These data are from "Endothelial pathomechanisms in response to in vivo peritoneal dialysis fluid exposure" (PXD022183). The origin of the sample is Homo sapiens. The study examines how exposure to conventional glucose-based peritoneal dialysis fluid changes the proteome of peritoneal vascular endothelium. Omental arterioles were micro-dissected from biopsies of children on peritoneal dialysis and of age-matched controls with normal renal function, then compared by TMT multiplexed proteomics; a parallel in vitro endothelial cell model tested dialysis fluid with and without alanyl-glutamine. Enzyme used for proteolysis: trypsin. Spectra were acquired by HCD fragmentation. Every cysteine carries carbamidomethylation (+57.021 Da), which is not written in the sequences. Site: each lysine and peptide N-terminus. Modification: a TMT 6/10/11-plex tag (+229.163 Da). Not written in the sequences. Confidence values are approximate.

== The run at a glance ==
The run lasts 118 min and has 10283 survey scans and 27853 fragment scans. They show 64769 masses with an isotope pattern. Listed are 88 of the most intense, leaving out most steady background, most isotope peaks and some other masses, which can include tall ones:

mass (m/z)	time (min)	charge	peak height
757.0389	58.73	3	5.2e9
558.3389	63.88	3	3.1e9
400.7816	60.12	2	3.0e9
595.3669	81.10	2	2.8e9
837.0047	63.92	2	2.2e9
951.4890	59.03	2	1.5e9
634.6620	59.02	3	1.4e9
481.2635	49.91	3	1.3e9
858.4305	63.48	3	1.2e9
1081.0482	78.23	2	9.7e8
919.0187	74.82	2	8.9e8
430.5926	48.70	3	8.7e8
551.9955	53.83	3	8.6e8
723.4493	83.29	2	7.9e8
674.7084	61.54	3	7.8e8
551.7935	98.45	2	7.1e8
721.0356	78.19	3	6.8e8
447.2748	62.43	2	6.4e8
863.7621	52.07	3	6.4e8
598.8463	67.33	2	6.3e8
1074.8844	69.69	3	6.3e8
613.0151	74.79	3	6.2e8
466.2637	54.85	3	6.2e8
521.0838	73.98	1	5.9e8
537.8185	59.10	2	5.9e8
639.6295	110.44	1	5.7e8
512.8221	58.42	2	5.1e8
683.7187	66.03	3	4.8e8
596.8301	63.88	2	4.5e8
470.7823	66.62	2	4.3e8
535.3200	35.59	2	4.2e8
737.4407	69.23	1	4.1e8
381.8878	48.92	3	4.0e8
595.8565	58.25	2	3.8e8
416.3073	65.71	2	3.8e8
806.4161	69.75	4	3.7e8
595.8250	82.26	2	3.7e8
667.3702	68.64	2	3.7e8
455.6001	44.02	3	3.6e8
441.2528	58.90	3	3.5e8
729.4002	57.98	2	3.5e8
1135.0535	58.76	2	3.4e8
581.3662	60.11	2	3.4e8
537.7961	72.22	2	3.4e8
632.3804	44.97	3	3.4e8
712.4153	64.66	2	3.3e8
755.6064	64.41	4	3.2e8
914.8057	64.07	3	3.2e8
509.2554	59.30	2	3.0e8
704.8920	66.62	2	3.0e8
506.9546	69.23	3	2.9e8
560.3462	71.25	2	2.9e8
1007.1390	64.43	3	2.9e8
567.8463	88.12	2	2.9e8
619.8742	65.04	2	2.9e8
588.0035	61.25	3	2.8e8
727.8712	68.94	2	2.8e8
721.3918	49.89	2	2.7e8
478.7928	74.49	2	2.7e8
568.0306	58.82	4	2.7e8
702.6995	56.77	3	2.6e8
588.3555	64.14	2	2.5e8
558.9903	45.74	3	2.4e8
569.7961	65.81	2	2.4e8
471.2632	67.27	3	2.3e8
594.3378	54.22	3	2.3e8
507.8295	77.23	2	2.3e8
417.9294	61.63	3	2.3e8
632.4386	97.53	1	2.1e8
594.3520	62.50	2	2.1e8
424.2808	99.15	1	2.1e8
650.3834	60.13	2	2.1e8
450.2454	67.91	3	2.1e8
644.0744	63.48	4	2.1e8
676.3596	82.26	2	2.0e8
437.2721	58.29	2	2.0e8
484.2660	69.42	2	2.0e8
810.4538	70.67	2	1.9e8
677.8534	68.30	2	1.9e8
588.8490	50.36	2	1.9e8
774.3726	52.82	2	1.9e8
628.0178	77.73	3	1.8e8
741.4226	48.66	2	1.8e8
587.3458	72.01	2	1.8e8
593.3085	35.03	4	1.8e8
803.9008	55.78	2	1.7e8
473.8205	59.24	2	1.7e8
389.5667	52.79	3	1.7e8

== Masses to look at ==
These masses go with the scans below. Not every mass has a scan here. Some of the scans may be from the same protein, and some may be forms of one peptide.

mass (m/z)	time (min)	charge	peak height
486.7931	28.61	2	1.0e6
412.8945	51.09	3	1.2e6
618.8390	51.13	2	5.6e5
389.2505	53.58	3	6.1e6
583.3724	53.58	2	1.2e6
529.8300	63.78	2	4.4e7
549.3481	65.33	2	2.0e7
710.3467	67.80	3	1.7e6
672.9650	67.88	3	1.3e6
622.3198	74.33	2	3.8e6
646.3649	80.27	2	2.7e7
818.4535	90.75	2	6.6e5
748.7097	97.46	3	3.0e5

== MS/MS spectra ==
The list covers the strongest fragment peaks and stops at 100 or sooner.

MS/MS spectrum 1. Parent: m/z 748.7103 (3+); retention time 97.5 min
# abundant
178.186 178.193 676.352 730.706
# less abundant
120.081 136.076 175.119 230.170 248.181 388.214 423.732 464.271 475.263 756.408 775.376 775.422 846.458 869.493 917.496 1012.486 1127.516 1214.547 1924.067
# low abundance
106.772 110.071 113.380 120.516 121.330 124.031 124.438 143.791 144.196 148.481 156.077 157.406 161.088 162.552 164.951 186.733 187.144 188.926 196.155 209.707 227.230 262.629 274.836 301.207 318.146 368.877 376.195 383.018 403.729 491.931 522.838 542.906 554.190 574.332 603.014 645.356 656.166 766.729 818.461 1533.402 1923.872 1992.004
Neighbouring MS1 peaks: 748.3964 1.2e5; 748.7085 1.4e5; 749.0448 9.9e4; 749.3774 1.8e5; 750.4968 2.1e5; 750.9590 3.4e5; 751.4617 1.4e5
Match: AYPDVAALSDGYW(diox)VVSNR
Confidence: 90%
Source protein: Tripeptidyl-peptidase 1 (TPP1, O14773)
Assigned peaks: imm Y = 136.076, y1 = 175.119, tag ion = 230.170, b1 = 301.207, y3 = 376.195, b2 = 464.271, y4 = 475.263, internal DGYW(diox) = 554.190, y5 = 574.332, b4 = 676.352, y6-NH3 = 775.376, b5 = 775.422, a6 = 818.461, b6 = 846.458, b7 = 917.496, y8 = 1012.486, y9 = 1127.516, y10 = 1214.547

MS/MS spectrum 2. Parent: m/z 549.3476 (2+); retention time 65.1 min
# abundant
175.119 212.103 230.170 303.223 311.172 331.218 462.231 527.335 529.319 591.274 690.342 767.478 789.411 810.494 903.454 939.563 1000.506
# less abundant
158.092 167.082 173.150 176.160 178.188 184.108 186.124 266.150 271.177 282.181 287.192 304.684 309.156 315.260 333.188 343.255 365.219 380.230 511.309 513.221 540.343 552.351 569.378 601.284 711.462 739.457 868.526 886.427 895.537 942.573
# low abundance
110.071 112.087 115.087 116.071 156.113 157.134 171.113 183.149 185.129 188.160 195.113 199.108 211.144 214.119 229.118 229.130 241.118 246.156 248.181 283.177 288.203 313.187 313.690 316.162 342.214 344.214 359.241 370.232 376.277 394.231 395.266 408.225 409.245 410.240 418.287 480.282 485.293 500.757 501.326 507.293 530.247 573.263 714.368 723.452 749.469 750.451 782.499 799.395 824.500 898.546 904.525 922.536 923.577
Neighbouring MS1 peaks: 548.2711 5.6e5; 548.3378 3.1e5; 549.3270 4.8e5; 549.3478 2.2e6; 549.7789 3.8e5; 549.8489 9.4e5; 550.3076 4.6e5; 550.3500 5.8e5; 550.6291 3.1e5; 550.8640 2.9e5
Match: TPTPLALR
Confidence: 90%
Source protein: Ankyrin-1 (ANK1, P16157)
Assigned peaks: imm R-NH3 = 112.087, y1-NH3 = 158.092, y1 = 175.119, tag ion = 230.170, y2-NH3 = 271.177, internal PLA = 282.181, y2 = 288.203, a1 = 303.223, b1 = 331.218, y3-NH3 = 342.214, y3 = 359.241, internal PLAL = 395.266, internal PTPL = 409.245, internal PTPLA = 480.282, a3 = 501.326, b3-H2O = 511.309, b3 = 529.319, p-H2O++ = 540.343, y5-NH3 = 552.351, y5 = 569.378, a5 = 711.462, b5 = 739.457, y7-H2O = 749.469, y7-NH3 = 750.451, y7 = 767.478, a6 = 782.499, b6 = 810.494, b7 = 923.577

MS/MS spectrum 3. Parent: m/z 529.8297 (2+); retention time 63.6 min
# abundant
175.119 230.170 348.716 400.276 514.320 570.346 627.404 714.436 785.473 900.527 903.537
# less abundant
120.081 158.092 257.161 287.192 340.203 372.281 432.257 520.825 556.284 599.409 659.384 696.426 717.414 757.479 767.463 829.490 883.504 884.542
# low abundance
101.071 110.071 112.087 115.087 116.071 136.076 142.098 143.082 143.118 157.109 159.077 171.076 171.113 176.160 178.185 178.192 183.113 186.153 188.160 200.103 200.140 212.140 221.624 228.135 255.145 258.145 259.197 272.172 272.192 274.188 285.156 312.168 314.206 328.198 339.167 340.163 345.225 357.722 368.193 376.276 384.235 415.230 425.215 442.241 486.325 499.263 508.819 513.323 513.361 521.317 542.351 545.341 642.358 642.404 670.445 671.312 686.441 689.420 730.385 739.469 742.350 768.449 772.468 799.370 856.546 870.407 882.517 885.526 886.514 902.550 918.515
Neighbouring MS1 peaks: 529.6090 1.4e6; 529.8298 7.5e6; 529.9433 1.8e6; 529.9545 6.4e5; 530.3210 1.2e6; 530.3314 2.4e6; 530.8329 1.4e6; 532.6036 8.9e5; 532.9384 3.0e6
Match: GLNISAVR
Confidence: 99%
Source protein: Eukaryotic translation initiation factor 4B (EIF4B, P23588)
Assigned peaks: imm R-NH3 = 112.087, internal AV-CO = 143.118, y1-H2O = 157.109, y1-NH3 = 158.092, internal SA = 159.077, internal AV = 171.113, y1 = 175.119, internal LN-CO = 200.140, internal LN = 228.135, tag ion = 230.170, y2-NH3 = 257.161, internal SAV = 258.145, a1 = 259.197, y2 = 274.188, b1 = 287.192, y3-NH3 = 328.198, y3 = 345.225, a2 = 372.281, b2 = 400.276, y4-NH3 = 415.230, y4 = 432.257, a3 = 486.325, b3 = 514.320, p-H2O++ = 520.825, p-NH3++ = 521.317, y5 = 545.341, a4 = 599.409, b4 = 627.404, y6-NH3 = 642.358, y6 = 659.384, a5 = 686.441, b5-H2O = 696.426, b5 = 714.436, a6 = 757.479, b6-H2O = 767.463, b6-NH3 = 768.449, y7 = 772.468, b6 = 785.473, a7 = 856.546, b7 = 884.542

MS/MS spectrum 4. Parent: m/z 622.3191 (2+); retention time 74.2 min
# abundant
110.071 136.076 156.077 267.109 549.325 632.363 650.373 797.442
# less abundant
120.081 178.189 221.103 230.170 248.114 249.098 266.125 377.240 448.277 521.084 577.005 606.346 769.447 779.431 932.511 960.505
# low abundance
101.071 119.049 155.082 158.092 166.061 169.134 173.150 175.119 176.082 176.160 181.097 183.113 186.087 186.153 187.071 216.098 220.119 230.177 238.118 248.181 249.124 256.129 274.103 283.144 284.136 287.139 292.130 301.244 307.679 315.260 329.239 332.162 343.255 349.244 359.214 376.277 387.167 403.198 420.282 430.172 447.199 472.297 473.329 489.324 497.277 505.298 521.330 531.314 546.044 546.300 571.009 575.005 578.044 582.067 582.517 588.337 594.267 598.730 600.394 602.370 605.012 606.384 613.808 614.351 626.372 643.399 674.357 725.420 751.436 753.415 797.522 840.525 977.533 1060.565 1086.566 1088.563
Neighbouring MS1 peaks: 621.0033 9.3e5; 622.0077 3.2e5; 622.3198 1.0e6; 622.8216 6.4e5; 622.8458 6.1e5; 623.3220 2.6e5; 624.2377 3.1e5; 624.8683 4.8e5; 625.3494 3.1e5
Match: FATTFYQH
Confidence: 99%
Source protein: Antithrombin-III (SERPINC1, P01008)
Assigned peaks: imm Q = 101.071, imm H = 110.071, imm F = 120.081, imm Y = 136.076, y1 = 156.077, tag ion = 230.170, internal TF = 249.124, y2-H2O = 266.125, y2-NH3 = 267.109, y2 = 284.136, internal YQ = 292.130, a1 = 349.244, b1 = 377.240, a2 = 420.282, y3-NH3 = 430.172, y3 = 447.199, b2 = 448.277, a3 = 521.330, b3-H2O = 531.314, b3 = 549.325, y4 = 594.267, p-NH3++ = 613.808, b4-H2O = 632.363, b4 = 650.373, a5 = 769.447, b5-H2O = 779.431, b5 = 797.442, a6 = 932.511, b6 = 960.505, a7 = 1060.565, b7 = 1088.563

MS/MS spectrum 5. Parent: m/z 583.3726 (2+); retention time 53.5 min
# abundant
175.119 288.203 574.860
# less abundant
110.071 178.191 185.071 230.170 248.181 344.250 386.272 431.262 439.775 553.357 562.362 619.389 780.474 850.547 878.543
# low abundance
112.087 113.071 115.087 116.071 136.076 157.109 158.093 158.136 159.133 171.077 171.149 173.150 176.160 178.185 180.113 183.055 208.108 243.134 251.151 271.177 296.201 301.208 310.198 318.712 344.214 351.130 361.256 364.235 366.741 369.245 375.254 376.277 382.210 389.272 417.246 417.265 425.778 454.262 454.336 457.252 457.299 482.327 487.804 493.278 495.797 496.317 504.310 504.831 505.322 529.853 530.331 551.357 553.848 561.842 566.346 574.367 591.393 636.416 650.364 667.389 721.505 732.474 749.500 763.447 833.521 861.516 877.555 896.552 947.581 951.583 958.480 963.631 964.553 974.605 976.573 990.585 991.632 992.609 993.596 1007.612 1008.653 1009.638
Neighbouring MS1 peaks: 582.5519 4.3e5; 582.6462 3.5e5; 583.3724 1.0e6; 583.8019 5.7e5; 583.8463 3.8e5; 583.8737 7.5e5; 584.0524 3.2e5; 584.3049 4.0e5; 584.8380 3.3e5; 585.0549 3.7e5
Match: RIHLELR
Confidence: 99%
Source protein: Acidic leucine-rich nuclear phosphoprotein 32 family member A (ANP32A, P39687) (or a close relative)
Assigned peaks: imm H = 110.071, imm R-NH3 = 112.087, y1-H2O = 157.109, y1-NH3 = 158.093, y1 = 175.119, tag ion = 230.170, internal LE = 243.134, internal IH = 251.151, y2-NH3 = 271.177, y2 = 288.203, internal IHL = 364.235, b4-NH3++ = 366.741, b4++ = 375.254, b1 = 386.272, y3 = 417.246, b5-NH3++ = 431.262, b5++ = 439.775, b2-NH3 = 482.327, b6-NH3++ = 487.804, internal IHLE = 493.278, b6++ = 496.317, y4 = 530.331, p-H2O++ = 574.367, p-NH3++ = 574.860, b3-NH3 = 619.389, b3 = 636.416, y5-NH3 = 650.364, y5 = 667.389, a4 = 721.505, b4-NH3 = 732.474, b4 = 749.500, y6-NH3 = 763.447, y6 = 780.474, a5 = 850.547, b5-NH3 = 861.516, b5 = 878.543, a6 = 963.631, b6-NH3 = 974.605, b6 = 991.632

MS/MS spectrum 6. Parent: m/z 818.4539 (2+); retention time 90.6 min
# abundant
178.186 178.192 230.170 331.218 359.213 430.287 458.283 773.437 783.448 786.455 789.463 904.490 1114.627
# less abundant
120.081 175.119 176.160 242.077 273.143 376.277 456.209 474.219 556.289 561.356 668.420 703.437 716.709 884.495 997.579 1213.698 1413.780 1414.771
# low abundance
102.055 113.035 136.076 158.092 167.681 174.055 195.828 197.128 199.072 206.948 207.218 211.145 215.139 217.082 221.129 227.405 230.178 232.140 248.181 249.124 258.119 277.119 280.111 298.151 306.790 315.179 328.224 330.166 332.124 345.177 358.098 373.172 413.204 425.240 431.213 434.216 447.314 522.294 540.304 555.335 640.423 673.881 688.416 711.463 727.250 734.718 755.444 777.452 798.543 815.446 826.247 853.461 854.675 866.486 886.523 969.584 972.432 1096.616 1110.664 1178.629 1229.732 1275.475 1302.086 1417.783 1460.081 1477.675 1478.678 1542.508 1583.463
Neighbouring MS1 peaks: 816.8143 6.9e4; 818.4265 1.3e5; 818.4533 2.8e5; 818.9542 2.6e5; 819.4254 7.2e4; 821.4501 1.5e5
Match: EVPLN(deam)TIIFM(ox)GR
Confidence: 99%
Source protein: Antithrombin-III (SERPINC1, P01008)
Assigned peaks: imm E = 102.055, imm F = 120.081, y1-NH3 = 158.092, y1 = 175.119, tag ion = 230.170, y2 = 232.140, y3-CH4SO = 315.179, internal TII = 328.224, internal LN(deam)T = 330.166, a1 = 331.218, b1 = 359.213, internal VPLN(deam) = 425.240, a2 = 430.287, b2 = 458.283, internal PLN(deam)TI = 540.304, b3 = 555.335, a4 = 640.423, b4 = 668.420, y6-CH4SO = 688.416, b5 = 783.448, p-CH4SO++ = 786.455, y7-CH4SO = 789.463, y7 = 853.461, b6-H2O = 866.486, b6 = 884.495, y8-CH4SO = 904.490, a7 = 969.584, b7 = 997.579, b8 = 1110.664, y10-CH4SO = 1114.627, y10 = 1178.629, y11-CH4SO = 1213.698

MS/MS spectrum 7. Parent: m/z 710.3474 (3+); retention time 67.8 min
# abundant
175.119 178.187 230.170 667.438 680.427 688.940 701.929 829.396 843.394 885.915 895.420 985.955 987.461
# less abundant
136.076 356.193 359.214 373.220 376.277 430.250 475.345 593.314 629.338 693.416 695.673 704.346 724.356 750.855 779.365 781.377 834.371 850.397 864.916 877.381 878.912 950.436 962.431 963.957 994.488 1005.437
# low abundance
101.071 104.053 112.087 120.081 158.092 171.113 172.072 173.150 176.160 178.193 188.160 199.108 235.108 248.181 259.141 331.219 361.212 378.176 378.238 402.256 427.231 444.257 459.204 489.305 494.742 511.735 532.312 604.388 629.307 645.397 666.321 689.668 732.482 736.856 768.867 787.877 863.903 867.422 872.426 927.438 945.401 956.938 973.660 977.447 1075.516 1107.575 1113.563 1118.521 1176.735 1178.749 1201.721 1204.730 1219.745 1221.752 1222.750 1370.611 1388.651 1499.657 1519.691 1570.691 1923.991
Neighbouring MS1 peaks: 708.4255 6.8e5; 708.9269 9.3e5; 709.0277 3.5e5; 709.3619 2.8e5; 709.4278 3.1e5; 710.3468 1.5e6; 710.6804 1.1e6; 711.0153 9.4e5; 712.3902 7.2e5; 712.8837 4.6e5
Match: EAYMGNVLQGGEGQAPTR with a sodium ion in place of a proton (+21.982 Da); the site is not settled
Confidence: 90%
Source protein: Acetyl-CoA acetyltransferase, mitochondrial (ACAT1, P24752)
Assigned peaks: imm Q = 101.071, imm M = 104.053, imm R-NH3 = 112.087, imm Y = 136.076, y1-NH3 = 158.092, y1 = 175.119, tag ion = 230.170, y2-NH3 = 259.141, a1 = 331.219, y3-NH3 = 356.193, b1 = 359.214, y3 = 373.220, a2 = 402.256, y4-NH3 = 427.231, b2 = 430.250, y4 = 444.257, y10++ = 511.735, b3 = 593.314, y6 = 629.338, y13-NH3++ = 666.321, p-H2O+++ = 704.346, b4 = 724.356, y15++ = 768.867, b5 = 781.377, y16++ = 850.397, a6 = 867.422, y9-NH3 = 877.381, y17++ = 885.915, b6 = 895.420, b7 = 994.488, y10-NH3 = 1005.437, b8 = 1107.575, y11-NH3 = 1118.521, y14-NH3 = 1388.651, y15-NH3 = 1519.691

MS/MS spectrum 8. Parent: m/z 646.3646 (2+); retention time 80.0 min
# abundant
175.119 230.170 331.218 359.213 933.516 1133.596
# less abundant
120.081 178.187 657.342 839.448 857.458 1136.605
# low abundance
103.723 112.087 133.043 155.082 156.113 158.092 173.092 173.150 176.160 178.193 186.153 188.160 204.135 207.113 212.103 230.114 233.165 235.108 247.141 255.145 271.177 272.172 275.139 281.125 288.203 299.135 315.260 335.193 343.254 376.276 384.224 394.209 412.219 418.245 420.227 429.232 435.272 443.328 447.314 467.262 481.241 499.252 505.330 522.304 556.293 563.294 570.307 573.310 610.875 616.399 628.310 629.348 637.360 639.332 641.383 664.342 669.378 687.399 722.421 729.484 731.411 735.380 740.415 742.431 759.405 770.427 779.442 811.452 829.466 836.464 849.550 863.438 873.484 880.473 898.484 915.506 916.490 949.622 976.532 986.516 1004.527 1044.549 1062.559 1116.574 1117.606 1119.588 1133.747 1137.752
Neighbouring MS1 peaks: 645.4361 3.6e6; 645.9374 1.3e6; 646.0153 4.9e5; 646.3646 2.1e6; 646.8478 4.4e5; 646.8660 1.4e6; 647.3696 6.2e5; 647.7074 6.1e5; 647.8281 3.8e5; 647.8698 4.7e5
Match: EPGGSLSFLR
Confidence: 99%
Source protein: Ankyrin-1 (ANK1, P16157)
Assigned peaks: imm R-NH3 = 112.087, imm F = 120.081, internal PG = 155.082, y1-NH3 = 158.092, y1 = 175.119, internal SF-CO = 207.113, internal PGG = 212.103, tag ion = 230.170, internal SF = 235.108, y2-NH3 = 271.177, y2 = 288.203, internal PGGS = 299.135, a1 = 331.218, b1 = 359.213, internal PGGSL = 412.219, y3-NH3 = 418.245, y3 = 435.272, y9++ = 467.262, internal PGGSLS = 499.252, y4 = 522.304, b4 = 570.307, a5 = 629.348, p-H2O++ = 637.360, b5-H2O = 639.332, b5 = 657.342, y6 = 722.421, a6 = 742.431, b6 = 770.427, y7 = 779.442, a7 = 829.466, y8 = 836.464, b7-H2O = 839.448, b7 = 857.458, y9-H2O = 915.506, y9-NH3 = 916.490, y9 = 933.516, a8 = 976.532, b8-H2O = 986.516, b8 = 1004.527, b9 = 1117.606

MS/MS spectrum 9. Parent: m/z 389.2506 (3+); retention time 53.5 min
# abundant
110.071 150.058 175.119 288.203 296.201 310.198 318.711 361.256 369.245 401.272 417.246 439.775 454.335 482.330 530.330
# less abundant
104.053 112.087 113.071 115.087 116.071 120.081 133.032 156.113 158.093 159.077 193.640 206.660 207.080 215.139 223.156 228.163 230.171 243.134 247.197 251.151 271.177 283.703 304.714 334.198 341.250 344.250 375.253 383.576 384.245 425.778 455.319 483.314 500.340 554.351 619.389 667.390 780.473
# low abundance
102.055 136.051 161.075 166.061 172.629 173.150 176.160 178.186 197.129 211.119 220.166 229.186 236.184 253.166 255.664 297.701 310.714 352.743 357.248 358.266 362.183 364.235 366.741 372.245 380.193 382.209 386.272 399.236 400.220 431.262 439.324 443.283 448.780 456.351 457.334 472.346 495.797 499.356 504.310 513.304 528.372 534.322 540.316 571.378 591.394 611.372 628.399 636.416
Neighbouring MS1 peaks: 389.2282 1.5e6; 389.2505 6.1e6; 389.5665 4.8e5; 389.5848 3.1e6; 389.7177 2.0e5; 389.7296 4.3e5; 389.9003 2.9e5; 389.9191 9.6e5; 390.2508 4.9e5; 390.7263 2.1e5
Same neutral mass as scan 5, at another charge and at about the same time. The peaks in common include that scan's b4++, b5++, y1, y2, y3, y4, y5 and y6.
Match: RIHLELR
Confidence: 99%
Source protein: Acidic leucine-rich nuclear phosphoprotein 32 family member A (ANP32A, P39687) (or a close relative)
Assigned peaks: imm E = 102.055, imm H = 110.071, imm R-NH3 = 112.087, y1-NH3 = 158.093, y1 = 175.119, b1++ = 193.640, internal LE-CO = 215.139, internal IH-CO = 223.156, tag ion = 230.171, internal LE = 243.134, internal IH = 251.151, y2-NH3 = 271.177, y2 = 288.203, b3-NH3++ = 310.198, b3++ = 318.711, y5++ = 334.198, internal HLE-H2O = 362.183, internal IHL = 364.235, b4-NH3++ = 366.741, b4++ = 375.253, internal HLE = 380.193, p-NH3+++ = 383.576, b1 = 386.272, y3-H2O = 399.236, y3-NH3 = 400.220, y3 = 417.246, b5-NH3++ = 431.262, b5++ = 439.775, b2-NH3 = 482.330, b2 = 499.356, y4-NH3 = 513.304, y4 = 530.330, b3-NH3 = 619.389, b3 = 636.416, y5 = 667.390, y6 = 780.473

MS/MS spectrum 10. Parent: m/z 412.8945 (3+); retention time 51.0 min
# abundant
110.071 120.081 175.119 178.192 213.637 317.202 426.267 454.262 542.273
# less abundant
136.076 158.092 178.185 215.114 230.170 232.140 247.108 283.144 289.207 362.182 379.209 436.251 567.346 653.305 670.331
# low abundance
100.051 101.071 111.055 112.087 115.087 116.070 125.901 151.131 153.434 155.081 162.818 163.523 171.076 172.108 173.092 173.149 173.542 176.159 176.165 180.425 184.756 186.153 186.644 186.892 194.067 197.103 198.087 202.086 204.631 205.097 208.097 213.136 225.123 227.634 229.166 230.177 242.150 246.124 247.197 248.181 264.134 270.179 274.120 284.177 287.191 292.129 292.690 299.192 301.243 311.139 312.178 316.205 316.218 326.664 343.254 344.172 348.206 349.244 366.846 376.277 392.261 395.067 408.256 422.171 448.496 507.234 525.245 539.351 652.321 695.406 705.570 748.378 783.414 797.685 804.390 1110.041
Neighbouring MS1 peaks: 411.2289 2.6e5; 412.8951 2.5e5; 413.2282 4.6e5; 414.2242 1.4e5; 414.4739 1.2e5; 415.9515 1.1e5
Match: SHLQYFGR
Confidence: 99%
Source protein: Integrin alpha-2 (ITGA2, P17301)
Assigned peaks: imm Q = 101.071, imm H = 110.071, imm R-NH3 = 112.087, imm F = 120.081, imm Y = 136.076, y1-NH3 = 158.092, y1 = 175.119, internal FG = 205.097, y2-NH3 = 215.114, b2++ = 227.634, tag ion = 230.170, y2 = 232.140, internal LQ = 242.150, internal QY-CO = 264.134, internal YF-CO = 283.144, b3++ = 284.177, a1 = 289.207, internal QY = 292.129, internal YF = 311.139, b1 = 317.202, b4++ = 348.206, y3-NH3 = 362.182, y3 = 379.209, a2 = 426.267, b2-H2O = 436.251, b2 = 454.262, y4-NH3 = 525.245, a3 = 539.351, y4 = 542.273, b3 = 567.346, y5-NH3 = 653.305, y5 = 670.331, b4 = 695.406, y6 = 783.414

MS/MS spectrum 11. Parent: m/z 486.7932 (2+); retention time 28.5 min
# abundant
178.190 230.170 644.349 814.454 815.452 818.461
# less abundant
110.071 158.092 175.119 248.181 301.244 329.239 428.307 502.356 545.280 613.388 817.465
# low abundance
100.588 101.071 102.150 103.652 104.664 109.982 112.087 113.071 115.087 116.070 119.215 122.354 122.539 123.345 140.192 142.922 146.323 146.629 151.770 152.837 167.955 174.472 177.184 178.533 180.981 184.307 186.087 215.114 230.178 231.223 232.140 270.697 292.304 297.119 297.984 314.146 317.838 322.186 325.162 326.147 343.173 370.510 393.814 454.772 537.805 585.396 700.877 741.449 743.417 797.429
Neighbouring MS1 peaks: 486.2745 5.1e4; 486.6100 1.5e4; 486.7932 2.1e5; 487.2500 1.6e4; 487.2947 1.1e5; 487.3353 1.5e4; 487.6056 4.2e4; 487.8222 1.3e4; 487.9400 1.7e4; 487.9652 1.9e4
Match: VVGQQGR
Confidence: 90%
Source protein: Tripeptidyl-peptidase 1 (TPP1, O14773)
Assigned peaks: imm Q = 101.071, imm R-NH3 = 112.087, y1-NH3 = 158.092, y1 = 175.119, y2-NH3 = 215.114, tag ion = 230.170, y2 = 232.140, a1 = 301.244, internal GQQ = 314.146, b1 = 329.239, y3-NH3 = 343.173, b2 = 428.307, y5 = 545.280, a4 = 585.396, b4 = 613.388, y6 = 644.349, b5 = 741.449

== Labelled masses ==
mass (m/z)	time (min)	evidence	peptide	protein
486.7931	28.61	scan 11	VVGQQGR	TPP1
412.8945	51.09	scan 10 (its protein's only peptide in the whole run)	SHLQYFGR	ITGA2 (rests on one peptide)
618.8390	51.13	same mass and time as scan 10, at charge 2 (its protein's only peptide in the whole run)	SHLQYFGR	ITGA2 (rests on one peptide)
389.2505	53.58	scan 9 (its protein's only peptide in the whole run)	RIHLELR	ANP32A (or a close relative) (rests on one peptide)
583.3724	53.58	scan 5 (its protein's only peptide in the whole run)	RIHLELR	ANP32A (or a close relative) (rests on one peptide)
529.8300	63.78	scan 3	GLNISAVR	EIF4B
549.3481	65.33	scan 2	TPTPLALR	ANK1
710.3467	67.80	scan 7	EAYMGNVLQGGEGQAPTR with a sodium ion in place of a proton (+21.982 Da) (unlocalised)	ACAT1
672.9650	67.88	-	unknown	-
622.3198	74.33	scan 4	FATTFYQH	SERPINC1
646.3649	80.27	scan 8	EPGGSLSFLR	ANK1
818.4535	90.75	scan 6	EVPLN(deam)TIIFM(ox)GR	SERPINC1
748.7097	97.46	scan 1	AYPDVAALSDGYW(diox)VVSNR	TPP1

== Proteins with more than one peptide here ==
- Scans 1 and 11: 2 peptides of Tripeptidyl-peptidase 1 (TPP1, O14773). These scans cover residues 260-266 and 448-465 of its 563 residues.
- Scans 2 and 8: 2 peptides of Ankyrin-1 (ANK1, P16157). These scans cover residues 1335-1344 and 1378-1385 of its 1881 residues.
- Scans 4 and 6: 2 peptides of Antithrombin-III (SERPINC1, P01008). These scans cover residues 90-97 and 446-457 of its 464 residues.